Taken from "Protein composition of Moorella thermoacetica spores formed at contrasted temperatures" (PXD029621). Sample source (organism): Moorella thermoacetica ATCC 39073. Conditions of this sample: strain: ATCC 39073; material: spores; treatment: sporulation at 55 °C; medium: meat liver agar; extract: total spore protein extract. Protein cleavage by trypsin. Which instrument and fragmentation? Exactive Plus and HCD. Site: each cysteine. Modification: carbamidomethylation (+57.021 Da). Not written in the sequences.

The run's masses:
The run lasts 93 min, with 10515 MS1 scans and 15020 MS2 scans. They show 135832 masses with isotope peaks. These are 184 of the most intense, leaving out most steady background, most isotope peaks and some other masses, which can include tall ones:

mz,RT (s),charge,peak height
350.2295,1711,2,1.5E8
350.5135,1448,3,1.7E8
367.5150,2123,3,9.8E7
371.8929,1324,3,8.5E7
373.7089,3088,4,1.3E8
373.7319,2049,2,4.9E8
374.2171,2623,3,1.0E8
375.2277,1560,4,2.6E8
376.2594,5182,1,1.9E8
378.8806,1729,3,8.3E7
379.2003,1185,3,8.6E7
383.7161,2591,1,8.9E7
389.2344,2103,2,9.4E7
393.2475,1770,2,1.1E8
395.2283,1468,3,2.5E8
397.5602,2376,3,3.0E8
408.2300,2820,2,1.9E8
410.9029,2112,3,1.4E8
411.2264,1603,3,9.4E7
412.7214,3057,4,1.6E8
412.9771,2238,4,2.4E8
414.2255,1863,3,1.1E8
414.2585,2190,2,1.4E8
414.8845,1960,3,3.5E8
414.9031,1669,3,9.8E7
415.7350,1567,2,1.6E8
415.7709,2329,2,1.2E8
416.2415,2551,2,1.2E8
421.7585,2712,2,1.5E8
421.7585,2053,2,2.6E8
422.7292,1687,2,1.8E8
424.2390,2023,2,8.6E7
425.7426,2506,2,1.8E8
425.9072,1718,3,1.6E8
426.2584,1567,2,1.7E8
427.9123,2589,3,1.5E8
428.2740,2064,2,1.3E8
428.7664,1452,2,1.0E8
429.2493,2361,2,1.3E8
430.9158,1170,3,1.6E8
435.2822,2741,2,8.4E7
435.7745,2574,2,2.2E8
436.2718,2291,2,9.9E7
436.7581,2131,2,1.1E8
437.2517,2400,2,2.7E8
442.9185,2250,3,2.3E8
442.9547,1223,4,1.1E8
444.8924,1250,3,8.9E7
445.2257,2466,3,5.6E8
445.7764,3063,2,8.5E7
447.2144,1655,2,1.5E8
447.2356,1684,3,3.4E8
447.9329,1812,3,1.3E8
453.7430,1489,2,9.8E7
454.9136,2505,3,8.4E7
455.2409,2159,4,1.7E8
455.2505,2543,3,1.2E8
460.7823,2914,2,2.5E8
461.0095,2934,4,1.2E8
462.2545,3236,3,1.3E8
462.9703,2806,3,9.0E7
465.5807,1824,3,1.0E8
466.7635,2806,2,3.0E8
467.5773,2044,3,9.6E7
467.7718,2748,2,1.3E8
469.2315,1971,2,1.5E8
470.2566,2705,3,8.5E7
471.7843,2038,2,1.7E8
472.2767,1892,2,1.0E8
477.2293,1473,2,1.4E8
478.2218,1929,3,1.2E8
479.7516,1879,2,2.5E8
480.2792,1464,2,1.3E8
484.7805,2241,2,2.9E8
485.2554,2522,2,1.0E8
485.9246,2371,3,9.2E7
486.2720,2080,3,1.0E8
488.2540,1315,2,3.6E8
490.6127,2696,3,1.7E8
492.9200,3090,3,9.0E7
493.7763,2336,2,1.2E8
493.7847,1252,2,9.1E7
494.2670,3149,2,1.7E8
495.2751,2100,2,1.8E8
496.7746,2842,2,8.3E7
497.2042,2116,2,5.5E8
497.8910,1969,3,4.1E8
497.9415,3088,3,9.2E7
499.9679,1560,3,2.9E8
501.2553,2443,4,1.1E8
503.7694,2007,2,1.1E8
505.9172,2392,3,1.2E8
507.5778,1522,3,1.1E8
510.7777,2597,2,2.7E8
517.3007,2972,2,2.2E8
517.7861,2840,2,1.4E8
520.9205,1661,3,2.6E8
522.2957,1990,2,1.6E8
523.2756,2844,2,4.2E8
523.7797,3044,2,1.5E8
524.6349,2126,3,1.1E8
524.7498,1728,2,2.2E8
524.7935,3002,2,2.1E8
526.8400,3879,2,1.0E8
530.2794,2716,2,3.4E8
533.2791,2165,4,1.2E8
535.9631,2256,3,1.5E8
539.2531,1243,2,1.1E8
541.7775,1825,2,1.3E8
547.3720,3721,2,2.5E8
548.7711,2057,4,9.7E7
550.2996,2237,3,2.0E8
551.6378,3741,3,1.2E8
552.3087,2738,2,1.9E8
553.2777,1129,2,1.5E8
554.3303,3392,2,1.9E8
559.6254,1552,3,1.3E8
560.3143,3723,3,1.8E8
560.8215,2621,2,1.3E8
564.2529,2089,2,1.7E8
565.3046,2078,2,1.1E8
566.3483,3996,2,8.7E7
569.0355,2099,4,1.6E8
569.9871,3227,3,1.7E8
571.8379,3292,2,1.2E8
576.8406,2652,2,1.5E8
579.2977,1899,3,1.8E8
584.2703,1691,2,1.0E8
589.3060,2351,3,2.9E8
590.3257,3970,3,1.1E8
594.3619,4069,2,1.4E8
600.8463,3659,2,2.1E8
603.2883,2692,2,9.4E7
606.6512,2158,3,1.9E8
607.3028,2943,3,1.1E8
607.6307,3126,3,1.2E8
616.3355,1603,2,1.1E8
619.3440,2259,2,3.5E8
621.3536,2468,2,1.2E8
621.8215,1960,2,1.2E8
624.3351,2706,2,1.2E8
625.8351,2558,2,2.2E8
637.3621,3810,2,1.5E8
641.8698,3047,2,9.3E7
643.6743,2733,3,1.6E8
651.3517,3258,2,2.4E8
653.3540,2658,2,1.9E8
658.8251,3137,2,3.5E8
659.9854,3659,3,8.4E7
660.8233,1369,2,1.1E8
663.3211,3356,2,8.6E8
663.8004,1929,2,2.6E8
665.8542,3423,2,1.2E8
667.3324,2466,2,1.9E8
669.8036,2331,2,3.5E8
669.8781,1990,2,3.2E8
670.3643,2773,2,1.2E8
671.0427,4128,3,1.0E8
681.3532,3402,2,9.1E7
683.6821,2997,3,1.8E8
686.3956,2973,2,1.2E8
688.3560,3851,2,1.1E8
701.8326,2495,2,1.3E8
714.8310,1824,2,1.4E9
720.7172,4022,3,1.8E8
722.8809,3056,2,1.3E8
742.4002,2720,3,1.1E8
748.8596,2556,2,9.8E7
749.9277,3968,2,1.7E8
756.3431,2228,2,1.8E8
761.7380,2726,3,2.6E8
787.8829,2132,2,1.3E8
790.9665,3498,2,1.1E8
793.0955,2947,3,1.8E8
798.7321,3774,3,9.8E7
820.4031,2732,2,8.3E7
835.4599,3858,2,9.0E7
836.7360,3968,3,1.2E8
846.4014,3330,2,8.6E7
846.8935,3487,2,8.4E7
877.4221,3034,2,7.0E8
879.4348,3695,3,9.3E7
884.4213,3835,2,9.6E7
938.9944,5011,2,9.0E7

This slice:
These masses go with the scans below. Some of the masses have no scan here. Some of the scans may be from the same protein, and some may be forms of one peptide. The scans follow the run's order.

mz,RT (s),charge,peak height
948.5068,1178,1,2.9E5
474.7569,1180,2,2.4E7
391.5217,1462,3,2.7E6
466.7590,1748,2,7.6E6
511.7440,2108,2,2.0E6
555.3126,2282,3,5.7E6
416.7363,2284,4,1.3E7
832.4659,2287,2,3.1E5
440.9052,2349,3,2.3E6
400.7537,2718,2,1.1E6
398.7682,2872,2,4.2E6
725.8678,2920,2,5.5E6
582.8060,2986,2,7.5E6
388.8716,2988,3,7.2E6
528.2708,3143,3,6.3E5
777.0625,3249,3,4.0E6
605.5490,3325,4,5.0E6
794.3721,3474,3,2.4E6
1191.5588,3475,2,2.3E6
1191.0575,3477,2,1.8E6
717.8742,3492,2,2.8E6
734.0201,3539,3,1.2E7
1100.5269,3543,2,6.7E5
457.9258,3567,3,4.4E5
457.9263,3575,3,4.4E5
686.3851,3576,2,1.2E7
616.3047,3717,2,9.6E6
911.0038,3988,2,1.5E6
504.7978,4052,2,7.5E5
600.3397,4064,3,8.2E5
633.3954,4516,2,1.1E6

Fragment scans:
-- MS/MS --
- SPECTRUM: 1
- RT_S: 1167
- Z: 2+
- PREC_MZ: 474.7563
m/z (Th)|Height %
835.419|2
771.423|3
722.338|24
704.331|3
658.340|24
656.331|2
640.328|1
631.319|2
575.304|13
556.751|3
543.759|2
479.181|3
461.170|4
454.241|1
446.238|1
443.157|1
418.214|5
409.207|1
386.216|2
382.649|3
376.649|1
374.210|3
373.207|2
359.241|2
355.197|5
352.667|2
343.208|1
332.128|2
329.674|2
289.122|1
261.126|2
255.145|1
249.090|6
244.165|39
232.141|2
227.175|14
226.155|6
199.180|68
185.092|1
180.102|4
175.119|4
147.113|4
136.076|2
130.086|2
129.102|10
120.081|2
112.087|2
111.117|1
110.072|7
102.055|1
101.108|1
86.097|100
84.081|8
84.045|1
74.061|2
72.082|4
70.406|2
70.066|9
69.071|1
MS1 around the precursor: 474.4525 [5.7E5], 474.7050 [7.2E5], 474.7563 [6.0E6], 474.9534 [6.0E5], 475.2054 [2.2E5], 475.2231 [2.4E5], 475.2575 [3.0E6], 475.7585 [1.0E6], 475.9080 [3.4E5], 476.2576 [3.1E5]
Labelled peaks: 147.11 -> y1, 244.17 -> y2, 373.21 -> y3, 575.30 -> y5, 722.34 -> y6, 835.42 -> y7, 418.21 -> y7++, 227.18 -> b2, 374.21 -> b3, 129.10 -> y1-H2O, 130.09 -> y1-NH3, 226.16 -> y2-H2O, 355.20 -> y3-H2O, 658.34 -> y6-CH4SO, 704.33 -> y6-H2O, 352.67 -> y6-H2O++, 771.42 -> y7-CH4SO, 386.22 -> y7-CH4SO++, 409.21 -> y7-H2O++, 199.18 -> a2, 249.09 -> internal M[+15.9949]T, 261.13 -> internal IM[+15.9949], 479.18 -> internal M[+15.9949]TTE, 70.07 -> imm(P), 74.06 -> imm(T), 84.05 -> imm(E-H2O), 84.08 -> imm(K-NH3), 86.10 -> imm(L/I), 101.11 -> imm(K), 102.06 -> imm(E)
Possible peptides:
#1 LIM[+15.9949]TTEPK (confidence 99%)
From: Stage IV sporulation protein A (Moth_1319, Q2RIV7)

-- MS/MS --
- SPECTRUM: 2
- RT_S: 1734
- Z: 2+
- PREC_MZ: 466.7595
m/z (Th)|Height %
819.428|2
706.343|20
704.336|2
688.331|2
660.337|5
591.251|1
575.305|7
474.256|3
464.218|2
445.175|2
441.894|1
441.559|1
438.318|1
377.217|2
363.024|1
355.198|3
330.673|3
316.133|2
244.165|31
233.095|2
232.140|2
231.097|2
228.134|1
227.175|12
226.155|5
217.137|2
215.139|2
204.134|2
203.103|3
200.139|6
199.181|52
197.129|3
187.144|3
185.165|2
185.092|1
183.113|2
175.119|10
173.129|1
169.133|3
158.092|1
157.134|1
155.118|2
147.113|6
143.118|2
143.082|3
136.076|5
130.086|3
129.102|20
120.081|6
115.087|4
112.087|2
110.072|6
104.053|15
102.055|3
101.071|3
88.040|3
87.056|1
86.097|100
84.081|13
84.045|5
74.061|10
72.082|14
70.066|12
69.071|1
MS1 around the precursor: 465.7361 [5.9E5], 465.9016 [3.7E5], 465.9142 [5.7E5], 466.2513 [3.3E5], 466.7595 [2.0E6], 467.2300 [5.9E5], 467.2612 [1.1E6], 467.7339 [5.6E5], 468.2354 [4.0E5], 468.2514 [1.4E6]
Relative to scan 1, this peptide measures about 15.99 Da lighter. Recurring here: scan 1's b2, y1, y2 and y5. Moved by the same mass: scan 1's y6 to 706.34, y7 to 819.43.
Labelled peaks: 147.11 -> y1, 244.17 -> y2, 474.26 -> y4, 575.31 -> y5, 706.34 -> y6, 819.43 -> y7, 227.18 -> b2, 129.10 -> y1-H2O, 130.09 -> y1-NH3, 226.16 -> y2-H2O, 355.20 -> y3-H2O, 688.33 -> y6-H2O, 199.18 -> a2, 185.09 -> internal TT-H2O, 203.10 -> internal TT, 231.10 -> internal TE, 233.10 -> internal MT, 70.07 -> imm(P), 74.06 -> imm(T), 84.05 -> imm(E-H2O), 84.08 -> imm(K-NH3), 86.10 -> imm(L/I), 102.06 -> imm(E), 104.05 -> imm(M)
Possible peptides:
#1 LIMTTEPK (confidence 99%)
From: Stage IV sporulation protein A (Moth_1319, Q2RIV7)

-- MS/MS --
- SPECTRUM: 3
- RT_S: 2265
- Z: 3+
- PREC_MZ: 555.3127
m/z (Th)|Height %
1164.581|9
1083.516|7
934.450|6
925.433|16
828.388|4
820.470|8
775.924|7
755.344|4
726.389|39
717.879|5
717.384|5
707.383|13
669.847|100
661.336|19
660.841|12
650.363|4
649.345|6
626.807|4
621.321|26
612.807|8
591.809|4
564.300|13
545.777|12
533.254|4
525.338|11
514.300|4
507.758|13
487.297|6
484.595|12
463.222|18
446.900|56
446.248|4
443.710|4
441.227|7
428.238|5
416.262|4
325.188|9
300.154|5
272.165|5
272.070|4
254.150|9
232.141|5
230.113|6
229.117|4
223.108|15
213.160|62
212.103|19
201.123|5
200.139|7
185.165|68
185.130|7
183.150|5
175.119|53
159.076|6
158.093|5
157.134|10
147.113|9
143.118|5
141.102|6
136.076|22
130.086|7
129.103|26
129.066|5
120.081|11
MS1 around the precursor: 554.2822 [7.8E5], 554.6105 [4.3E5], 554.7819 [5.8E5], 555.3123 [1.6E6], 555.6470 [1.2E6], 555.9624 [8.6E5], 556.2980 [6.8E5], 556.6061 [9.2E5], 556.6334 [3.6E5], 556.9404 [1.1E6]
Labelled peaks: 175.12 -> y1, 446.25 -> y3, 443.71 -> y7++, 507.76 -> y8++, 564.30 -> y9++, 621.32 -> y10++, 669.85 -> y11++, 446.90 -> y11+++, 726.39 -> y12++, 484.60 -> y12+++, 775.92 -> y13++, 213.16 -> b2, 158.09 -> y1-NH3, 428.24 -> y3-H2O, 755.34 -> y6-NH3, 612.81 -> y10-NH3++, 660.84 -> y11-H2O++, 661.34 -> y11-NH3++, 717.38 -> y12-H2O++, 717.88 -> y12-NH3++, 185.17 -> a2, 212.10 -> internal PN, 325.19 -> internal LPN
Possible peptides:
#1 LVLPNIKNPNDRDR (confidence 99%)
From: Stage IV sporulation protein A (Moth_1319, Q2RIV7)

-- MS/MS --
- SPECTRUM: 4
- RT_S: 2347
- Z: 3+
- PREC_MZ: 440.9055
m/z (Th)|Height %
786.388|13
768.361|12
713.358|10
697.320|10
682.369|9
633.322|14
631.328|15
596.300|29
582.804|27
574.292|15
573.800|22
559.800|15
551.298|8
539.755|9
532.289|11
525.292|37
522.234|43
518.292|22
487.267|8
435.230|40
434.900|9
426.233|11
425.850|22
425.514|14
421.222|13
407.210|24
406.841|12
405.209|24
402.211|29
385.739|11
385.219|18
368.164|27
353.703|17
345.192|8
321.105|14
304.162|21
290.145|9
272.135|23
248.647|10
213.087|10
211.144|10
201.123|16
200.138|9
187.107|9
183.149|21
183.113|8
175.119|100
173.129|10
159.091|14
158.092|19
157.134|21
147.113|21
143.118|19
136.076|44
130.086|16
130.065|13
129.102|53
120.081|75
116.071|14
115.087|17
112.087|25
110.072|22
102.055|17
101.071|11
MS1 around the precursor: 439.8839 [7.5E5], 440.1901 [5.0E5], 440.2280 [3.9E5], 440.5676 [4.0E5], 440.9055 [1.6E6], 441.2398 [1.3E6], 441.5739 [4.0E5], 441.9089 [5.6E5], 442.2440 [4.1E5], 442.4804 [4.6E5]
Labelled peaks: 175.12 -> y1, 304.16 -> y2, 405.21 -> y3, 518.29 -> y4, 633.32 -> y5, 525.29 -> y8++, 582.80 -> y9++, 272.14 -> b2, 385.22 -> b3, 532.29 -> b4, 402.21 -> b6++, 573.80 -> b9++, 158.09 -> y1-NH3, 574.29 -> y9-NH3++, 786.39 -> b6-NH3, 434.90 -> p-H2O+++, 435.23 -> p-NH3+++, 102.06 -> imm(E), 112.09 -> imm(R-NH3), 120.08 -> imm(F)
Possible peptides:
#1 RDIFRDITER (confidence 99%)
From: Stage IV sporulation protein A (Moth_1319, Q2RIV7)

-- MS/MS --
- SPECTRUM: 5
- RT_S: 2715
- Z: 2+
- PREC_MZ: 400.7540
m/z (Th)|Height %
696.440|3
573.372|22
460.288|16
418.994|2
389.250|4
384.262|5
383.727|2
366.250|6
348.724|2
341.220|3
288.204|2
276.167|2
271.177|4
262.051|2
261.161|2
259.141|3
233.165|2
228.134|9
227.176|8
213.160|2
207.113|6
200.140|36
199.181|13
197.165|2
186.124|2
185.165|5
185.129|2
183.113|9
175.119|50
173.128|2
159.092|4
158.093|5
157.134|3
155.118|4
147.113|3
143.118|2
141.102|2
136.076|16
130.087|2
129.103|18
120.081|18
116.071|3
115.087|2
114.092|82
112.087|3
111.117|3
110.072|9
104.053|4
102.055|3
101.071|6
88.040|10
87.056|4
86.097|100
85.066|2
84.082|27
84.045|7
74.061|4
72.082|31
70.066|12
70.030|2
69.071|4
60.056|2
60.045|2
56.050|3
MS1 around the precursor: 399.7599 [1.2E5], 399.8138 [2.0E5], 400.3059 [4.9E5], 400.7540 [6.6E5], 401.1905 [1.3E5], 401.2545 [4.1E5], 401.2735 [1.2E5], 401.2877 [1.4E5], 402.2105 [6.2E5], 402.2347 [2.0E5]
Labelled peaks: 175.12 -> y1, 276.17 -> y2, 389.25 -> y3, 460.29 -> y4, 573.37 -> y5, 228.13 -> b2, 341.22 -> b3, 158.09 -> y1-NH3, 259.14 -> y2-NH3, 87.06 -> a1, 200.14 -> a2, 157.13 -> internal LA-CO, 185.13 -> internal LA, 199.18 -> internal LL-CO, 227.18 -> internal LL, 74.06 -> imm(T), 86.10 -> imm(L/I), 112.09 -> imm(R-NH3)
Possible peptides:
#1 NLLALTR (confidence 99%)
From: Transcription-repair-coupling factor (mfd, Q2RMB9)

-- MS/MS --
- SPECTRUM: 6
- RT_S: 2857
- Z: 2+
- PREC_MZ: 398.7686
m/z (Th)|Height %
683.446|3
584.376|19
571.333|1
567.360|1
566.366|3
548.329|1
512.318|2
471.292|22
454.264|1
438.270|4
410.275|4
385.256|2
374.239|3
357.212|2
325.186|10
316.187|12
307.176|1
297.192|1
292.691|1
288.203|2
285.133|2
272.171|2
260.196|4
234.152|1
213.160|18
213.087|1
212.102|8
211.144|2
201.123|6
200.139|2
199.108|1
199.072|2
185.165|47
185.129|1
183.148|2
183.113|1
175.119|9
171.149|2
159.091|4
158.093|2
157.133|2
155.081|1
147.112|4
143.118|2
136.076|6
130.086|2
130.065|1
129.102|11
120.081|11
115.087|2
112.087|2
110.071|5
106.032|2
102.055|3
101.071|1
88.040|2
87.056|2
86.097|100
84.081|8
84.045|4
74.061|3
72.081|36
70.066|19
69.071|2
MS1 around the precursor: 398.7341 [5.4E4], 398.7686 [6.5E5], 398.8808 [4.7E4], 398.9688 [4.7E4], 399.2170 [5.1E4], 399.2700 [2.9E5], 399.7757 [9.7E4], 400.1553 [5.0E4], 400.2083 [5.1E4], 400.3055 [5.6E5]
Labelled peaks: 147.11 -> y1, 260.20 -> y2, 374.24 -> y3, 471.29 -> y4, 584.38 -> y5, 292.69 -> y5++, 683.45 -> y6, 213.16 -> b2, 129.10 -> y1-H2O, 130.09 -> y1-NH3, 357.21 -> y3-NH3, 454.26 -> y4-NH3, 185.17 -> a2, 183.15 -> internal LP-CO, 211.14 -> internal LP, 212.10 -> internal PN, 325.19 -> internal LPN, 438.27 -> internal LPNI, 70.07 -> imm(P), 72.08 -> imm(V), 84.08 -> imm(K-NH3), 86.10 -> imm(L/I), 87.06 -> imm(N)
Possible peptides:
#1 LVLPNIK (confidence 99%)
From: Stage IV sporulation protein A (Moth_1319, Q2RIV7)

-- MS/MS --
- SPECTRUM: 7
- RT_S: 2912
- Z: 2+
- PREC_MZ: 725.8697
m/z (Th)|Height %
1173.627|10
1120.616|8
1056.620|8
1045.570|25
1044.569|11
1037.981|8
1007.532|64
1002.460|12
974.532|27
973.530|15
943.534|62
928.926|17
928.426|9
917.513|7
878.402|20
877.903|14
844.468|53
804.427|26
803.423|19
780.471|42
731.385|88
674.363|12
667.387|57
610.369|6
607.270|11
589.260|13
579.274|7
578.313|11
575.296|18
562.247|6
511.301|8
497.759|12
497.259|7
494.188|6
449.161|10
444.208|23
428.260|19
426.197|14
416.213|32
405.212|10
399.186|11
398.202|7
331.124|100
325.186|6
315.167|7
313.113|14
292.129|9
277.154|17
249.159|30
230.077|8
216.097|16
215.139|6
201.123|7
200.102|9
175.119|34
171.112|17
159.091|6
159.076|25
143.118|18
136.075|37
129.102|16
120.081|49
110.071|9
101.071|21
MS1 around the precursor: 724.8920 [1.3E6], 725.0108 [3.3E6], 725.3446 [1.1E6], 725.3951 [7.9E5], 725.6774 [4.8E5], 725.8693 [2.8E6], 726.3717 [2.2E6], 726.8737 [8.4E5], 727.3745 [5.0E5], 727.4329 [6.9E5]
Labelled peaks: 175.12 -> y1, 428.26 -> y4, 575.30 -> y5, 674.36 -> y6, 731.39 -> y7, 844.47 -> y8, 1007.53 -> y9, 1120.62 -> y10, 159.08 -> b2, 216.10 -> b3, 331.12 -> b4, 444.21 -> b5, 607.27 -> b6, 511.30 -> y5-CH4SO, 610.37 -> y6-CH4SO, 667.39 -> y7-CH4SO, 780.47 -> y8-CH4SO, 943.53 -> y9-CH4SO, 1056.62 -> y10-CH4SO, 313.11 -> b4-H2O, 426.20 -> b5-H2O, 589.26 -> b6-H2O, 416.21 -> a5, 579.27 -> a6, 143.12 -> internal LG-CO, 171.11 -> internal LG, 230.08 -> internal GGD, 249.16 -> internal IY-CO, 277.15 -> internal IY, 136.08 -> imm(Y)
Possible peptides:
#1 TGGDIYLGVM[+15.9949]GPVR (confidence 99%)
From: Stage IV sporulation protein A (Moth_1319, Q2RIV7)

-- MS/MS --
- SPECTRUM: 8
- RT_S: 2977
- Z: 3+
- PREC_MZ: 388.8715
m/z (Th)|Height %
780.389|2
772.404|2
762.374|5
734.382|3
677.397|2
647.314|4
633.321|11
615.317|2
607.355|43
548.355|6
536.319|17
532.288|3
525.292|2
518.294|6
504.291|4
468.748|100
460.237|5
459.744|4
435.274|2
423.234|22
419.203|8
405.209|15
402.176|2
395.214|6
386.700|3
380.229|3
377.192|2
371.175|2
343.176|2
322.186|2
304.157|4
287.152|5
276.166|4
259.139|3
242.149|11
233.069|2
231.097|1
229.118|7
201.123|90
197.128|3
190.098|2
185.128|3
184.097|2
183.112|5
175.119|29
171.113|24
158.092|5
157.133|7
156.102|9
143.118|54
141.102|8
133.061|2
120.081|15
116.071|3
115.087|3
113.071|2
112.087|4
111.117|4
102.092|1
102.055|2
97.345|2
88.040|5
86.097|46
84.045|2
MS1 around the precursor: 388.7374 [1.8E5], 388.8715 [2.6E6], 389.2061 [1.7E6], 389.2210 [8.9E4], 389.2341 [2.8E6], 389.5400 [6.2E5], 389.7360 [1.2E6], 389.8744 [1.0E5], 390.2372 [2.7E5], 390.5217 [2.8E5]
Against scan 4, this peptide measures about 156.10 Da lighter. The peaks in common include that scan's y1, y3, y4, y5 and y8++. Moved by the same mass: that scan's b3 to 229.12 (b2 here).
Labelled peaks: 175.12 -> y1, 405.21 -> y3, 518.29 -> y4, 633.32 -> y5, 395.21 -> y6++, 468.75 -> y7++, 525.29 -> y8++, 229.12 -> b2, 532.29 -> b4, 647.31 -> b5, 158.09 -> y1-NH3, 386.70 -> y6-NH3++, 459.74 -> y7-H2O++, 460.24 -> y7-NH3++, 88.04 -> a1, 201.12 -> a2, 504.29 -> a4, 231.10 -> internal TE, 419.20 -> internal FRD, 84.05 -> imm(E-H2O), 86.10 -> imm(L/I), 102.06 -> imm(E), 112.09 -> imm(R-NH3), 120.08 -> imm(F)
Possible peptides:
#1 DIFRDITER (confidence 99%)
From: Stage IV sporulation protein A (Moth_1319, Q2RIV7)

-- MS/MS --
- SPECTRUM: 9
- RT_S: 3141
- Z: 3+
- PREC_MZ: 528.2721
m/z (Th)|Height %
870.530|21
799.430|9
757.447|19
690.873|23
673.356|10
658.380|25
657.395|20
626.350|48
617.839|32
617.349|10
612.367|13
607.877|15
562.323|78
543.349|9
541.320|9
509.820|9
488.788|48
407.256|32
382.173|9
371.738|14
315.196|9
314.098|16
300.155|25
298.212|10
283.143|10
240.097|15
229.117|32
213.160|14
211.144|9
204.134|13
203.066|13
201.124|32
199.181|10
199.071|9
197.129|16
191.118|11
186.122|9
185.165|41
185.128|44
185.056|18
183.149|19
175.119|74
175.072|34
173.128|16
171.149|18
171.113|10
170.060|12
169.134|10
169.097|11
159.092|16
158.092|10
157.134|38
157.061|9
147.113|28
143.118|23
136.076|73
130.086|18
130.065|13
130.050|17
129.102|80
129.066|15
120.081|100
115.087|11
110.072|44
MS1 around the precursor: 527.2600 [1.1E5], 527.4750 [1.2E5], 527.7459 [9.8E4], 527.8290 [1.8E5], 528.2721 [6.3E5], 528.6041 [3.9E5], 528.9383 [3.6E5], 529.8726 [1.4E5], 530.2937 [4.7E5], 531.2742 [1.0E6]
Labelled peaks: 175.12 -> y1, 315.20 -> y6++, 371.74 -> y7++, 407.26 -> y8++, 488.79 -> y9++, 562.32 -> y10++, 626.35 -> y11++, 690.87 -> y12++, 203.07 -> b2, 158.09 -> y1-NH3, 541.32 -> y5-NH3, 617.84 -> y11-NH3++, 185.06 -> b2-H2O, 314.10 -> b3-H2O, 175.07 -> a2, 129.07 -> internal AG, 143.12 -> internal GL-CO, 157.13 -> internal AI-CO, 171.11 -> internal GL, 185.13 -> internal AI, 382.17 -> internal FYA, 120.08 -> imm(F), 136.08 -> imm(Y)
Possible peptides:
#1 DSEQFYAIAGGLRR (confidence 99%)
From: Transcription-repair-coupling factor (mfd, Q2RMB9)

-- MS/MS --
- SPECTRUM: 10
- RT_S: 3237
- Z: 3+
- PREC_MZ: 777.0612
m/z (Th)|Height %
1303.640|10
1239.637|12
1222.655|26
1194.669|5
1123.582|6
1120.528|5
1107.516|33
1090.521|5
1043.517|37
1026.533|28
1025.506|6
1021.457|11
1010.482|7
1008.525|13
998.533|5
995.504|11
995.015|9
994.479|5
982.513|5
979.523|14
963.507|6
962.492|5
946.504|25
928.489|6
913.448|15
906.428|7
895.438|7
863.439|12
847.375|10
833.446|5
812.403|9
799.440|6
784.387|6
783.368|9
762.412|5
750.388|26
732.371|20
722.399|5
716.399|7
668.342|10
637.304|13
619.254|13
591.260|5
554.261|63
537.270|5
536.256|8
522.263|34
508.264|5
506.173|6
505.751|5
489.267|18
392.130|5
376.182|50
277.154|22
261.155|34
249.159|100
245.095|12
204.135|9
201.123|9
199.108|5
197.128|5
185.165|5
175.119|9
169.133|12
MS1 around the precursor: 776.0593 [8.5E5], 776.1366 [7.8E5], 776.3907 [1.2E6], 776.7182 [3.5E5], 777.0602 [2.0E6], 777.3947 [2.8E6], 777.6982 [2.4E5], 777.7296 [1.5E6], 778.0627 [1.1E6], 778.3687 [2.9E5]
Labelled peaks: 762.41 -> y7, 833.45 -> y8, 962.49 -> y9, 199.11 -> b2, 994.48 -> b8, 537.27 -> b9-H2O++
Possible peptides:
#1 TPWFEHPVPFQEAAETGTRK isolated at M+1 (confidence 65%)
From: Stage IV sporulation protein A (Moth_1319, Q2RIV7), if the peptide is right

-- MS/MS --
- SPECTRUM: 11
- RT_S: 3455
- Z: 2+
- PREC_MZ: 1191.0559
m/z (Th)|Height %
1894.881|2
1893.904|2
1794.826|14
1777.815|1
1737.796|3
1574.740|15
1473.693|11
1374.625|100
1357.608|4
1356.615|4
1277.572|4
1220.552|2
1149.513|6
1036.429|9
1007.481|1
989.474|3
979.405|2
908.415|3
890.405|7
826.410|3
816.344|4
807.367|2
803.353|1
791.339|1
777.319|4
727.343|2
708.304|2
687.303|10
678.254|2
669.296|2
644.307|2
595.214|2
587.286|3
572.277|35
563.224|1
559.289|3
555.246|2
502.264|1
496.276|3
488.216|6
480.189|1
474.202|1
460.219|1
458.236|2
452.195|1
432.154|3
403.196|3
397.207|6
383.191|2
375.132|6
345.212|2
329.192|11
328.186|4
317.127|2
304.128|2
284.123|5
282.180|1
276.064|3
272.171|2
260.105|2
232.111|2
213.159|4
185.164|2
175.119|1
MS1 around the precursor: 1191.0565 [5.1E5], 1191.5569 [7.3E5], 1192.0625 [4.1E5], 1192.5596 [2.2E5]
Labelled peaks: 175.12 -> y1, 272.17 -> y2, 329.19 -> y3, 458.24 -> y4, 572.28 -> y5, 687.30 -> y6, 816.34 -> y7, 979.41 -> y8, 1036.43 -> y9, 1149.51 -> y10, 1220.55 -> y11, 1277.57 -> y12, 1374.63 -> y13, 1473.69 -> y14, 1574.74 -> y15, 1737.80 -> y16, 1794.83 -> y17, 1893.90 -> y18, 213.16 -> b2, 328.19 -> b3, 488.22 -> b4, 587.29 -> b5, 644.31 -> b6, 807.37 -> b7, 908.42 -> b8, 1007.48 -> b9, 555.25 -> y5-NH3, 669.30 -> y6-H2O, 1356.62 -> y13-H2O, 1357.61 -> y13-NH3, 890.41 -> b8-H2O, 989.47 -> b9-H2O, 185.16 -> a2, 460.22 -> a4, 559.29 -> a5, 232.11 -> internal CV-CO, 260.11 -> internal CV, 276.06 -> internal DC, 284.12 -> internal EGP, 317.13 -> internal CVG, 375.13 -> internal VDC, 432.15 -> internal DCVG, 474.20 -> internal VDCV, 480.19 -> internal CVGY
Possible peptides:
#1 LVDCVGYTVPGALGYEDNEGPR (confidence 99%)
From: Stage IV sporulation protein A (Moth_1319, Q2RIV7)

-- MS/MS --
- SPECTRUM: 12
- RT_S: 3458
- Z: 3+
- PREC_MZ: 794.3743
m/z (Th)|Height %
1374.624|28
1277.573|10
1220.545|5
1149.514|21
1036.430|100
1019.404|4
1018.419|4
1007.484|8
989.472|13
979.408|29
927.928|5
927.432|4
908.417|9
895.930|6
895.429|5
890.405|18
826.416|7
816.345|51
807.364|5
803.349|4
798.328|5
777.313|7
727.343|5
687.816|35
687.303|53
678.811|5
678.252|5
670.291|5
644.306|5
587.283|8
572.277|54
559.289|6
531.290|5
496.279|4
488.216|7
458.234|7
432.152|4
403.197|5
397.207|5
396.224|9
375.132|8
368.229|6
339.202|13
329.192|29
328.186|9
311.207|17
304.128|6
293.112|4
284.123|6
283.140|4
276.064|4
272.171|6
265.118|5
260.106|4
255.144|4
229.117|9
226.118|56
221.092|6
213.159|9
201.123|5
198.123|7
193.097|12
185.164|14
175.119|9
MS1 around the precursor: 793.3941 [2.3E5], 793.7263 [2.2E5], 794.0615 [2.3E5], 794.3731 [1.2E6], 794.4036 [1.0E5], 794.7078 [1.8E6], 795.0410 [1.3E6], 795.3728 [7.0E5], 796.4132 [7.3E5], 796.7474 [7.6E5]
Same neutral mass as scan 11, in a different charge state and at about the same time. Shared peaks include that scan's y6, y7, y8, y9, y10, y11, y12 and y13.
Labelled peaks: 175.12 -> y1, 272.17 -> y2, 329.19 -> y3, 458.23 -> y4, 572.28 -> y5, 687.30 -> y6, 816.35 -> y7, 979.41 -> y8, 1036.43 -> y9, 1149.51 -> y10, 1220.55 -> y11, 1277.57 -> y12, 1374.62 -> y13, 687.82 -> y13++, 213.16 -> b2, 328.19 -> b3, 488.22 -> b4, 587.28 -> b5, 644.31 -> b6, 807.36 -> b7, 908.42 -> b8, 1007.48 -> b9, 255.14 -> y2-NH3, 798.33 -> y7-H2O, 1018.42 -> y9-H2O, 1019.40 -> y9-NH3, 678.81 -> y13-H2O++, 890.41 -> b8-H2O, 989.47 -> b9-H2O, 185.16 -> a2, 559.29 -> a5, 193.10 -> internal GY-CO, 201.12 -> internal TV, 221.09 -> internal GY, 226.12 -> internal PGA, 260.11 -> internal CV, 265.12 -> internal YT, 276.06 -> internal DC, 284.12 -> internal EGP, 293.11 -> internal YE, 339.20 -> internal PGAL, 375.13 -> internal VDC, 396.22 -> internal PGALG, 432.15 -> internal DCVG
Possible peptides:
#1 LVDCVGYTVPGALGYEDNEGPR (confidence 99%)
From: Stage IV sporulation protein A (Moth_1319, Q2RIV7)

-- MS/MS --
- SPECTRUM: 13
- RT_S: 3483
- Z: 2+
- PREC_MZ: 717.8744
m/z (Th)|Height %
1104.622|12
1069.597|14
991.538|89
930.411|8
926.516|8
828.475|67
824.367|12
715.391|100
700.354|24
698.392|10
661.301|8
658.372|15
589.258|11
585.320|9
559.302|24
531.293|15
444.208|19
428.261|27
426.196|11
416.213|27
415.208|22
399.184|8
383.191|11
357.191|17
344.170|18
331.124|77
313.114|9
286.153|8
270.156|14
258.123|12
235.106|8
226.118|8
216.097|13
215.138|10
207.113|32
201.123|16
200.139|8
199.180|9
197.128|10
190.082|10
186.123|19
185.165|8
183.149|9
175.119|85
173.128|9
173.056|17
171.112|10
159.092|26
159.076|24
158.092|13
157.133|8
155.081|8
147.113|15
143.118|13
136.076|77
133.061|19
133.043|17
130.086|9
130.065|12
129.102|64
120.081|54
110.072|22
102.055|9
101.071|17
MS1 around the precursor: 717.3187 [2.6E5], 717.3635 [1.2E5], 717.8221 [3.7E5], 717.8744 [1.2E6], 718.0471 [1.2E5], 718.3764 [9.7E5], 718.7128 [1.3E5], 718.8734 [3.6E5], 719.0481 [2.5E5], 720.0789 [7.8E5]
Against scan 7, the neutral mass is about 15.99 Da lighter. Recurring here: that scan's b2, b3, b4, b5, y1 and y4. Shifted by that mass: scan 7's y5 to 559.30, y6 to 658.37, y7 to 715.39, y8 to 828.48, y9 to 991.54.
Labelled peaks: 175.12 -> y1, 428.26 -> y4, 559.30 -> y5, 658.37 -> y6, 715.39 -> y7, 828.48 -> y8, 991.54 -> y9, 1104.62 -> y10, 159.08 -> b2, 216.10 -> b3, 331.12 -> b4, 444.21 -> b5, 158.09 -> y1-NH3, 313.11 -> b4-H2O, 426.20 -> b5-H2O, 589.26 -> b6-H2O, 416.21 -> a5, 143.12 -> internal LG-CO, 155.08 -> internal GP, 171.11 -> internal LG, 173.06 -> internal GD, 197.13 -> internal PV, 136.08 -> imm(Y)
Possible peptides:
#1 TGGDIYLGVMGPVR (confidence 99%)
From: Stage IV sporulation protein A (Moth_1319, Q2RIV7)

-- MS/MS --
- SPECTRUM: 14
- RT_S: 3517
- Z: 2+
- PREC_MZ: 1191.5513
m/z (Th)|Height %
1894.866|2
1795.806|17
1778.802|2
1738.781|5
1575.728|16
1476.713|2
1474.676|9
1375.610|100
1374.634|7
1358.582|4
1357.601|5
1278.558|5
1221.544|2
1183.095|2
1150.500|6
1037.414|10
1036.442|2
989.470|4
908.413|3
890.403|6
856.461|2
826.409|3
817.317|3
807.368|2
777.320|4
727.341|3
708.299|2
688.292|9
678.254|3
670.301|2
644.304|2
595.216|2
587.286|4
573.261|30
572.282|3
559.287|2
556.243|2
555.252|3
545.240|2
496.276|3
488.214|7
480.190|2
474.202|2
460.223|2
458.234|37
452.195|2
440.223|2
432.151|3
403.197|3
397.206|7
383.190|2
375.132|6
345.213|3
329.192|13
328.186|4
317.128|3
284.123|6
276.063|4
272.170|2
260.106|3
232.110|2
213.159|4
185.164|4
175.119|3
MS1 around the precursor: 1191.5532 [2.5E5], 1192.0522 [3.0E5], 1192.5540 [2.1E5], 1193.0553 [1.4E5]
Relative to scan 12, this peptide measures about 0.99 Da heavier. Recurring here: scan 12's b5, b6, b7, b8, y1, y2, y3 and y4. Moved by the same mass: scan 12's y5 to 573.26, y6 to 688.29, y9 to 1037.41, y10 to 1150.50, y11 to 1221.54.
Labelled peaks: 175.12 -> y1, 272.17 -> y2, 329.19 -> y3, 458.23 -> y4, 573.26 -> y5, 688.29 -> y6, 1037.41 -> y9, 1150.50 -> y10, 1221.54 -> y11, 1278.56 -> y12, 1375.61 -> y13, 1474.68 -> y14, 1575.73 -> y15, 1738.78 -> y16, 1795.81 -> y17, 1894.87 -> y18, 213.16 -> b2, 328.19 -> b3, 488.21 -> b4, 587.29 -> b5, 644.30 -> b6, 807.37 -> b7, 908.41 -> b8, 440.22 -> y4-H2O, 555.25 -> y5-H2O, 1357.60 -> y13-H2O, 1358.58 -> y13-NH3, 890.40 -> b8-H2O, 989.47 -> b9-H2O, 185.16 -> a2, 460.22 -> a4, 559.29 -> a5, 232.11 -> internal CV-CO, 260.11 -> internal CV, 276.06 -> internal DC, 284.12 -> internal EGP, 317.13 -> internal CVG, 375.13 -> internal VDC, 432.15 -> internal DCVG, 474.20 -> internal VDCV, 480.19 -> internal CVGY
Possible peptides:
#1 LVDCVGYTVPGALGYEDN[+0.9840]EGPR (confidence 99%)
From: Stage IV sporulation protein A (Moth_1319, Q2RIV7)

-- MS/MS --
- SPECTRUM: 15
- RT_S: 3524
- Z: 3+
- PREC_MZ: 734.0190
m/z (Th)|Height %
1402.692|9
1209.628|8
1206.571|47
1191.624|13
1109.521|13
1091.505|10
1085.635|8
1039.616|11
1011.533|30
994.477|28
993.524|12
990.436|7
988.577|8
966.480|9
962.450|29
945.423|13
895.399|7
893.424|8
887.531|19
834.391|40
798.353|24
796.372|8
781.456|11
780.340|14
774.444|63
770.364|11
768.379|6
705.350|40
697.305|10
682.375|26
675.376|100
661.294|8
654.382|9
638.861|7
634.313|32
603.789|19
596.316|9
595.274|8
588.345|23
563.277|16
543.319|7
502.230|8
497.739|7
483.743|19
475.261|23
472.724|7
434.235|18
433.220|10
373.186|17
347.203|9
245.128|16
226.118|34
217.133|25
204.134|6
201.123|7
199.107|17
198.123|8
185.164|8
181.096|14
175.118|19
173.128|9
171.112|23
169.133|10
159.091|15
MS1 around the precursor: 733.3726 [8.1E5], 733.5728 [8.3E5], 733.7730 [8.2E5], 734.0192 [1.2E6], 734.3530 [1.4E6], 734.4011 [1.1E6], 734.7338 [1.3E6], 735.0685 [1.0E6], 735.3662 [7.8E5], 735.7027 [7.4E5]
Labelled peaks: 175.12 -> y1, 434.24 -> y4, 563.28 -> y5, 634.31 -> y6, 705.35 -> y7, 834.39 -> y8, 962.45 -> y9, 1109.52 -> y10, 1206.57 -> y11, 603.79 -> y11++, 1402.69 -> y13, 199.11 -> b2, 661.29 -> b5, 798.35 -> b6, 895.40 -> b7, 994.48 -> b8, 497.74 -> b8++, 945.42 -> y9-NH3, 472.72 -> y9-H2O++, 1091.51 -> y10-H2O, 595.27 -> y11-NH3++, 181.10 -> b2-H2O, 780.34 -> b6-H2O, 171.11 -> a2, 770.36 -> a6, 966.48 -> a8, 217.13 -> internal PF-CO, 245.13 -> internal PF, 373.19 -> internal PFQ, 502.23 -> internal PFQE, 697.31 -> internal PWFEH, 159.09 -> imm(W)
Possible peptides:
#1 TPWFEHPVPFQEAAETGTR (confidence 99%)
From: Stage IV sporulation protein A (Moth_1319, Q2RIV7)

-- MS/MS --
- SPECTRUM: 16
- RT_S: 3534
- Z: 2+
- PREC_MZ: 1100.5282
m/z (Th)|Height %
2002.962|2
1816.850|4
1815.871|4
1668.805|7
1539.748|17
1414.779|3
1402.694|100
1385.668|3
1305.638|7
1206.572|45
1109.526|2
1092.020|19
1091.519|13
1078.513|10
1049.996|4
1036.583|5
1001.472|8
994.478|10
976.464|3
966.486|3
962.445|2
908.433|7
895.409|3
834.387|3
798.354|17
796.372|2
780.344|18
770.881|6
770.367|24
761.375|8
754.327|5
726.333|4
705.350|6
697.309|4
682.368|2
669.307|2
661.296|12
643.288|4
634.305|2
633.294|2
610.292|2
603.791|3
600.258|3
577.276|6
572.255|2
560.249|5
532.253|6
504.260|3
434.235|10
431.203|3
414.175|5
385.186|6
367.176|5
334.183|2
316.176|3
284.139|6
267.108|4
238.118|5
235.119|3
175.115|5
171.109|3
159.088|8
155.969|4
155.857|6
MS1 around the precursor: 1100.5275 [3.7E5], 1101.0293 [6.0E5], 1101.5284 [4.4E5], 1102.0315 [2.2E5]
Same neutral mass as scan 15, at another charge and at about the same time. The peaks in common include scan 15's y6, y7, y8, y9, y10, y11, y11++ and y13.
Labelled peaks: 434.24 -> y4, 634.31 -> y6, 705.35 -> y7, 834.39 -> y8, 962.45 -> y9, 1109.53 -> y10, 1206.57 -> y11, 603.79 -> y11++, 1305.64 -> y12, 1402.69 -> y13, 1539.75 -> y14, 770.37 -> y14++, 1668.81 -> y15, 1815.87 -> y16, 908.43 -> y16++, 1001.47 -> y17++, 1050.00 -> y18++, 385.19 -> b3, 532.25 -> b4, 661.30 -> b5, 798.35 -> b6, 895.41 -> b7, 994.48 -> b8, 1091.52 -> b9, 1385.67 -> y13-NH3, 761.38 -> y14-H2O++, 367.18 -> b3-H2O, 643.29 -> b5-H2O, 780.34 -> b6-H2O, 976.46 -> b8-H2O, 171.11 -> a2, 504.26 -> a4, 966.49 -> a8, 1092.02 -> p-NH3++, 235.12 -> internal HP, 267.11 -> internal EH, 284.14 -> internal PW, 334.18 -> internal HPV, 414.18 -> internal FEH, 431.20 -> internal PWF, 560.25 -> internal PWFE, 600.26 -> internal WFEH, 697.31 -> internal PWFEH
Possible peptides:
#1 TPWFEHPVPFQEAAETGTR (confidence 99%)
From: Stage IV sporulation protein A (Moth_1319, Q2RIV7)

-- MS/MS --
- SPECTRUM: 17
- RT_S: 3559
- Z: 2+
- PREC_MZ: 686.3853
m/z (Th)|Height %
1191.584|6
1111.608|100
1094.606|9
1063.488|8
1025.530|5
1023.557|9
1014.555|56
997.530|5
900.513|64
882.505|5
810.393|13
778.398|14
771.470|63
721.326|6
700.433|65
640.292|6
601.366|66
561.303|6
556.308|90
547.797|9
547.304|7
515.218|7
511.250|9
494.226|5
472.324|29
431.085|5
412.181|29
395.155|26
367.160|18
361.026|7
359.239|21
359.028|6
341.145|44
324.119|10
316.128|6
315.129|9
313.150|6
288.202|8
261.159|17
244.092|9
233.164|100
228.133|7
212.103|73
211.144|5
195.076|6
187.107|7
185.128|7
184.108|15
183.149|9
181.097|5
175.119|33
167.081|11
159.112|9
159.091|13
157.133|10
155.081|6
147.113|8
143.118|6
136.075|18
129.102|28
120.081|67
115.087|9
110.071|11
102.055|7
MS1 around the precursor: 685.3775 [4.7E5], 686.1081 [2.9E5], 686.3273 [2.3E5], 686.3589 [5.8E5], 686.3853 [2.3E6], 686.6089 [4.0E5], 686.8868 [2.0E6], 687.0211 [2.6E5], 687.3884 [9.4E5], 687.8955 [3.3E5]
Labelled peaks: 175.12 -> y1, 288.20 -> y2, 359.24 -> y3, 472.32 -> y4, 601.37 -> y5, 700.43 -> y6, 771.47 -> y7, 900.51 -> y8, 1014.56 -> y9, 1111.61 -> y10, 556.31 -> y10++, 261.16 -> b2, 882.51 -> y8-H2O, 997.53 -> y9-NH3, 547.30 -> y10-H2O++, 547.80 -> y10-NH3++, 233.16 -> a2, 157.13 -> internal IA-CO, 183.15 -> internal IP-CO, 184.11 -> internal PN-CO, 185.13 -> internal IA, 211.14 -> internal IP, 212.10 -> internal PN, 244.09 -> internal NE, 315.13 -> internal NEA, 341.15 -> internal PNE, 412.18 -> internal PNEA, 511.25 -> internal PNEAV, 640.29 -> internal PNEAVE, 102.06 -> imm(E), 120.08 -> imm(F)
Possible peptides:
#1 FIPNEAVEIAIR (confidence 99%)
From: Stage IV sporulation protein A (Moth_1319, Q2RIV7)

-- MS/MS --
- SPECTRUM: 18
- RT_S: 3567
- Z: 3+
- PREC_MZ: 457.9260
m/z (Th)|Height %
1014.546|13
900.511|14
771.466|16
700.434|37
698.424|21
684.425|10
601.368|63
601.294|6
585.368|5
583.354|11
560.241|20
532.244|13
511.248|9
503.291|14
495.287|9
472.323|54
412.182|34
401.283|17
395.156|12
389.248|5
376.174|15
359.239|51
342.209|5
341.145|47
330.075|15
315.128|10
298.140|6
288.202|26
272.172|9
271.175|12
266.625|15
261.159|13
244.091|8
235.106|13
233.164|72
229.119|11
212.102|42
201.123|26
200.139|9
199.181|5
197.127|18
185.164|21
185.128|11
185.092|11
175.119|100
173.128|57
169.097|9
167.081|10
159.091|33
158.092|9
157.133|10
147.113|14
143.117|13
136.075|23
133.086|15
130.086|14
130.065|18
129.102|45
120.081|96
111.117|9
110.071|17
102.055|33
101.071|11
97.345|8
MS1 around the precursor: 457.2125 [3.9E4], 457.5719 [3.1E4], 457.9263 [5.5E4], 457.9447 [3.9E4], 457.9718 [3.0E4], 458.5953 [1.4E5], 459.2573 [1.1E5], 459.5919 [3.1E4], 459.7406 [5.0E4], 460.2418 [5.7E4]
The same neutral mass as scan 17, at another charge and at about the same time. The peaks in common include that scan's y2, y3, y4, y5, y6, y7, y8 and y9.
Labelled peaks: 175.12 -> y1, 288.20 -> y2, 359.24 -> y3, 472.32 -> y4, 601.37 -> y5, 700.43 -> y6, 771.47 -> y7, 900.51 -> y8, 1014.55 -> y9, 261.16 -> b2, 601.29 -> b5, 158.09 -> y1-NH3, 271.18 -> y2-NH3, 342.21 -> y3-NH3, 583.35 -> y5-H2O, 233.16 -> a2, 157.13 -> internal IA-CO, 185.13 -> internal IA, 201.12 -> internal VE-CO, 212.10 -> internal PN, 229.12 -> internal VE, 244.09 -> internal NE, 315.13 -> internal NEA, 341.15 -> internal PNE, 412.18 -> internal PNEA, 511.25 -> internal PNEAV, 102.06 -> imm(E), 120.08 -> imm(F)
Possible peptides:
#1 FIPNEAVEIAIR (confidence 99%)
From: Stage IV sporulation protein A (Moth_1319, Q2RIV7)

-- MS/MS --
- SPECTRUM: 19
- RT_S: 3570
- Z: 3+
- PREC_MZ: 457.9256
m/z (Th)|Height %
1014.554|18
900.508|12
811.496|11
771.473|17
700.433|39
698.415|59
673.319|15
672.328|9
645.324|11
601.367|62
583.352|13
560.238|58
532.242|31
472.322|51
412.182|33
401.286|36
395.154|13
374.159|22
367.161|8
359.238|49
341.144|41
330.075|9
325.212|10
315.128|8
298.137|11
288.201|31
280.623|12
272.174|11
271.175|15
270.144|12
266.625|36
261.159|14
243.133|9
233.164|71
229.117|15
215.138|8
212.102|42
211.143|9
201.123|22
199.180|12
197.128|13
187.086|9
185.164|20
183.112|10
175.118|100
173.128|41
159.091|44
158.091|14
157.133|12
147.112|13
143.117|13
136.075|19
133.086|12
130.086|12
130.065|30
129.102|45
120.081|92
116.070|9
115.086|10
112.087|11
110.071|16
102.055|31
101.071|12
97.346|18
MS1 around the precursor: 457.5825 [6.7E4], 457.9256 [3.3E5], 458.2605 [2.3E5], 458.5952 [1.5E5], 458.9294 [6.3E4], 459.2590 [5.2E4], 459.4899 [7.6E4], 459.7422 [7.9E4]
The same neutral mass as scan 17, at another charge and at about the same time. Shared peaks include scan 17's y2, y3, y4, y5, y6, y7, y8 and y9.
Labelled peaks: 175.12 -> y1, 288.20 -> y2, 359.24 -> y3, 472.32 -> y4, 601.37 -> y5, 700.43 -> y6, 771.47 -> y7, 900.51 -> y8, 1014.55 -> y9, 261.16 -> b2, 672.33 -> b6, 158.09 -> y1-NH3, 271.18 -> y2-NH3, 583.35 -> y5-H2O, 233.16 -> a2, 315.13 -> internal NEA, 341.14 -> internal PNE, 412.18 -> internal PNEA, 102.06 -> imm(E), 112.09 -> imm(R-NH3), 120.08 -> imm(F)
Possible peptides:
#1 FIPNEAVEIAIR (confidence 99%)
From: Stage IV sporulation protein A (Moth_1319, Q2RIV7)

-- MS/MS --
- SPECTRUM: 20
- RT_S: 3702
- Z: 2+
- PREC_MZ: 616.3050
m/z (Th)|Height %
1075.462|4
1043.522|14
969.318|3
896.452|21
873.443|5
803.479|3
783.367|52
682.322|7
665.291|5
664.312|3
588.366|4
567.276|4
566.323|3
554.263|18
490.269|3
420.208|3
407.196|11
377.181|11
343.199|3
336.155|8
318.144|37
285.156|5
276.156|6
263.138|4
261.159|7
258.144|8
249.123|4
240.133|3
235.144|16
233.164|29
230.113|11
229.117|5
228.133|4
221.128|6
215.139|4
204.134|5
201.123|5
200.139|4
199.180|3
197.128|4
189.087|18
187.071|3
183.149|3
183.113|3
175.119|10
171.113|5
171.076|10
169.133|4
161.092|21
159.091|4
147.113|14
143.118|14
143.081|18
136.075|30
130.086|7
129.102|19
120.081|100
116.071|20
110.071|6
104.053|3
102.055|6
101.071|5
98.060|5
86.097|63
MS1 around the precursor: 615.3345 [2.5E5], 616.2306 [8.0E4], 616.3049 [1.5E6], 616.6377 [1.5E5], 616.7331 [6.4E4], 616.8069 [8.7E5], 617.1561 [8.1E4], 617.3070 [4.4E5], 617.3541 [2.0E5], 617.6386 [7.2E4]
Labelled peaks: 147.11 -> y1, 276.16 -> y2, 407.20 -> y3, 554.26 -> y4, 682.32 -> y5, 783.37 -> y6, 896.45 -> y7, 1043.52 -> y8, 189.09 -> b2, 336.16 -> b3, 129.10 -> y1-H2O, 130.09 -> y1-NH3, 258.14 -> y2-H2O, 664.31 -> y5-H2O, 665.29 -> y5-NH3, 171.08 -> b2-H2O, 318.14 -> b3-H2O, 161.09 -> a2, 197.13 -> internal IT-H2O, 215.14 -> internal IT, 221.13 -> internal TF-CO, 230.11 -> internal TQ, 233.16 -> internal FI-CO, 249.12 -> internal TF, 261.16 -> internal FI, 343.20 -> internal ITQ, 377.18 -> internal TQF, 490.27 -> internal FITQ, 86.10 -> imm(L/I), 101.07 -> imm(Q), 102.06 -> imm(E), 104.05 -> imm(M), 120.08 -> imm(F)
Possible peptides:
#1 STFITQFMEK (confidence 99%)
From: Stage IV sporulation protein A (Moth_1319, Q2RIV7)

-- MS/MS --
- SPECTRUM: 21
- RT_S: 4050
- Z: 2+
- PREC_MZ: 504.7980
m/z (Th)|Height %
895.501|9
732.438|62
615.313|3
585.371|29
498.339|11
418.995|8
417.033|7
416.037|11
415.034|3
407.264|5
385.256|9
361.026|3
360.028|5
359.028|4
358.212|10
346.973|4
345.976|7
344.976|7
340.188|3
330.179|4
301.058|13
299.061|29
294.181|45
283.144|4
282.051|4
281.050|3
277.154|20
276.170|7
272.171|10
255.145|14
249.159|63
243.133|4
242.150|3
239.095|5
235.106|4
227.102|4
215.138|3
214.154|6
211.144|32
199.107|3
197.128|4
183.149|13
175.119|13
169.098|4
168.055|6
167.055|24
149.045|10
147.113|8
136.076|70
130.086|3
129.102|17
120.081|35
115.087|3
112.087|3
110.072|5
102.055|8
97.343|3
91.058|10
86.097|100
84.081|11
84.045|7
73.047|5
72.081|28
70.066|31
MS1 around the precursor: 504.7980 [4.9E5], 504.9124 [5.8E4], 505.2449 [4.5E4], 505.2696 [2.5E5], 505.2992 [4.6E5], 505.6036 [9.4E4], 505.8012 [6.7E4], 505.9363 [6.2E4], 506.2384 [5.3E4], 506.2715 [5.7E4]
Labelled peaks: 175.12 -> y1, 272.17 -> y2, 385.26 -> y3, 498.34 -> y4, 585.37 -> y5, 732.44 -> y6, 895.50 -> y7, 277.15 -> b2, 255.15 -> y2-NH3, 358.21 -> y6-NH3++, 249.16 -> a2, 183.15 -> internal LP-CO, 211.14 -> internal LP, 235.11 -> internal FS, 70.07 -> imm(P), 86.10 -> imm(L/I), 112.09 -> imm(R-NH3), 120.08 -> imm(F), 136.08 -> imm(Y)
Possible peptides:
#1 LYFSLLPR (confidence 99%)
From: Transcription-repair-coupling factor (mfd, Q2RMB9)

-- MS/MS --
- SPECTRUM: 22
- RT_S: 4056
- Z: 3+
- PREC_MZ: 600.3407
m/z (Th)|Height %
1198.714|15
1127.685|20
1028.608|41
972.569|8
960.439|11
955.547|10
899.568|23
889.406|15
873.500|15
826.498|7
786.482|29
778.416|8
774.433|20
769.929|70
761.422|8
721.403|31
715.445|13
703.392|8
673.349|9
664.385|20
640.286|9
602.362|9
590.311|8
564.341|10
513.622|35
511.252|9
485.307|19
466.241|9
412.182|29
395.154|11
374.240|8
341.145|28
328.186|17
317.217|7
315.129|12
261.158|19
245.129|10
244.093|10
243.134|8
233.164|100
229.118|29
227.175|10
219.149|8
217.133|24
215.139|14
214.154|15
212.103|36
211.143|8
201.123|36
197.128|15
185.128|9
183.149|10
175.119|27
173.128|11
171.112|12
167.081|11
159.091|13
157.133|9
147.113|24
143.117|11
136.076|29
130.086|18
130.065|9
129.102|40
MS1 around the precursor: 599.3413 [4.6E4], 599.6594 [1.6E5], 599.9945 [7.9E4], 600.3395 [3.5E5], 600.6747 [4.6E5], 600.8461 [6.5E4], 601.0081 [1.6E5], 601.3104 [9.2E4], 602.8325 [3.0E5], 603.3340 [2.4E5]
Relative to scan 18, the neutral mass is about 427.24 Da heavier. Shared peaks include that scan's b2. Moved by the same mass: scan 18's y1 to 602.36 (y5 here), y2 to 715.45 (y6 here), y3 to 786.48 (y7 here), y4 to 899.57 (y8 here), y5 to 1028.61 (y9 here).
Labelled peaks: 147.11 -> y1, 317.22 -> y3, 602.36 -> y5, 715.45 -> y6, 786.48 -> y7, 899.57 -> y8, 1028.61 -> y9, 1127.69 -> y10, 564.34 -> y10++, 1198.71 -> y11, 664.39 -> y12++, 721.40 -> y13++, 769.93 -> y14++, 513.62 -> y14+++, 261.16 -> b2, 129.10 -> y1-H2O, 130.09 -> y1-NH3, 761.42 -> y14-NH3++, 233.16 -> a2, 315.13 -> internal NEA, 341.15 -> internal PNE, 412.18 -> internal PNEA, 511.25 -> internal PNEAV
Possible peptides:
#1 FIPNEAVEIAIREGLK (confidence 99%)
From: Stage IV sporulation protein A (Moth_1319, Q2RIV7)

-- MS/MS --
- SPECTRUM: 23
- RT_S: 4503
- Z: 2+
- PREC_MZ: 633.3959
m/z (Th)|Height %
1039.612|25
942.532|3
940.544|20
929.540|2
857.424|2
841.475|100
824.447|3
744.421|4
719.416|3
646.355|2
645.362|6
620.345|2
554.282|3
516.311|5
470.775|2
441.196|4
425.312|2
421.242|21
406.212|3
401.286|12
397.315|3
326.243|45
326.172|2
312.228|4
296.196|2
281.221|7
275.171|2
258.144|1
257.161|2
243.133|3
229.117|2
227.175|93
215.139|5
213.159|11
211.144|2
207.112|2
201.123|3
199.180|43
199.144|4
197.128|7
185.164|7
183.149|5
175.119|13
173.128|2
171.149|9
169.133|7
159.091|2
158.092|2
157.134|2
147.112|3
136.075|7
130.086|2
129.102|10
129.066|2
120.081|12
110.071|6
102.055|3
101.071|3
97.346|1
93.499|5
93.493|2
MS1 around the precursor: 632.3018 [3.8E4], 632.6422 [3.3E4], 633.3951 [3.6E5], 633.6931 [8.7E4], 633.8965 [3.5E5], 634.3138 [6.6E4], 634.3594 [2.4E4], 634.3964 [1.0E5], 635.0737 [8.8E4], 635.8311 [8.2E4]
Labelled peaks: 175.12 -> y1, 401.29 -> y3, 516.31 -> y4, 744.42 -> y6, 841.48 -> y7, 421.24 -> y7++, 940.54 -> y8, 470.78 -> y8++, 1039.61 -> y9, 227.18 -> b2, 326.24 -> b3, 425.31 -> b4, 158.09 -> y1-NH3, 824.45 -> y7-NH3, 199.18 -> a2, 397.32 -> a4, 169.13 -> internal VP-CO, 171.15 -> internal VV-CO, 185.16 -> internal LV-CO, 197.13 -> internal VP, 199.14 -> internal VV, 201.12 -> internal VE-CO, 213.16 -> internal LV, 229.12 -> internal VE, 296.20 -> internal VVP, 312.23 -> internal LVV, 326.17 -> internal PVE, 441.20 -> internal PVED, 554.28 -> internal PVEDL, 102.06 -> imm(E)
Possible peptides:
#1 ILVVPVEDLLR (confidence 99%)
From: Transcription-repair-coupling factor (mfd, Q2RMB9)

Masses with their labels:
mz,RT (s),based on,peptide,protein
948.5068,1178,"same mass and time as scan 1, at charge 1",LIM[+15.9949]TTEPK,Stage IV sporulation protein A (Q2RIV7)
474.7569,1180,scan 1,LIM[+15.9949]TTEPK,Stage IV sporulation protein A (Q2RIV7)
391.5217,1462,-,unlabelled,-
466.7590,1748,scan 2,LIMTTEPK,Stage IV sporulation protein A (Q2RIV7)
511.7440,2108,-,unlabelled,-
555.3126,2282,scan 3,LVLPNIKNPNDRDR,Stage IV sporulation protein A (Q2RIV7)
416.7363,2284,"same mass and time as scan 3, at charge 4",LVLPNIKNPNDRDR,Stage IV sporulation protein A (Q2RIV7)
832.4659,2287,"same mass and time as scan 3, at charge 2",LVLPNIKNPNDRDR,Stage IV sporulation protein A (Q2RIV7)
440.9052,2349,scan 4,RDIFRDITER,Stage IV sporulation protein A (Q2RIV7)
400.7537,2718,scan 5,NLLALTR,mfd
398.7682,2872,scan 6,LVLPNIK,Stage IV sporulation protein A (Q2RIV7)
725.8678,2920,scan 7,TGGDIYLGVM[+15.9949]GPVR,Stage IV sporulation protein A (Q2RIV7)
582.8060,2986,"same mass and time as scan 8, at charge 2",DIFRDITER,Stage IV sporulation protein A (Q2RIV7)
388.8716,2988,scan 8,DIFRDITER,Stage IV sporulation protein A (Q2RIV7)
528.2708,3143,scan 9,DSEQFYAIAGGLRR,mfd
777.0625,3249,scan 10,TPWFEHPVPFQEAAETGTRK isolated at M+1 (uncertain),"Stage IV sporulation protein A (Q2RIV7), if the peptide is right"
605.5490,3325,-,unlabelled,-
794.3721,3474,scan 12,LVDCVGYTVPGALGYEDNEGPR,Stage IV sporulation protein A (Q2RIV7)
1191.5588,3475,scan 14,LVDCVGYTVPGALGYEDN[+0.9840]EGPR,Stage IV sporulation protein A (Q2RIV7)
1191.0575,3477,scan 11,LVDCVGYTVPGALGYEDNEGPR,Stage IV sporulation protein A (Q2RIV7)
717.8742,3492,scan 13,TGGDIYLGVMGPVR,Stage IV sporulation protein A (Q2RIV7)
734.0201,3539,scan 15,TPWFEHPVPFQEAAETGTR,Stage IV sporulation protein A (Q2RIV7)
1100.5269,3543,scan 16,TPWFEHPVPFQEAAETGTR,Stage IV sporulation protein A (Q2RIV7)
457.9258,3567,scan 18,FIPNEAVEIAIR,Stage IV sporulation protein A (Q2RIV7)
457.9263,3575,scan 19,FIPNEAVEIAIR,Stage IV sporulation protein A (Q2RIV7)
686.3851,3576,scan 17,FIPNEAVEIAIR,Stage IV sporulation protein A (Q2RIV7)
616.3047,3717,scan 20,STFITQFMEK,Stage IV sporulation protein A (Q2RIV7)
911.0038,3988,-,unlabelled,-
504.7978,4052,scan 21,LYFSLLPR,mfd
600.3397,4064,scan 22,FIPNEAVEIAIREGLK,Stage IV sporulation protein A (Q2RIV7)
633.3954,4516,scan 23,ILVVPVEDLLR,mfd

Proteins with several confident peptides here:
- Scans 1, 2, 3, 4, 6, 7, 8, 11, 12, 13, 14, 15, 16, 17, 18, 19, 20 and 22: 11 peptides of Stage IV sporulation protein A (Moth_1319, Q2RIV7). These scans cover residues 4-27, 31-54, 67-90, 95-116 and 120-138 of its 492 residues. Scan 10 may belong here too.
- Scans 5, 9, 21 and 23: 4 peptides of Transcription-repair-coupling factor (mfd, Q2RMB9). These scans cover residues 12-25, 118-128, 365-372 and 1089-1095 of its 1183 residues.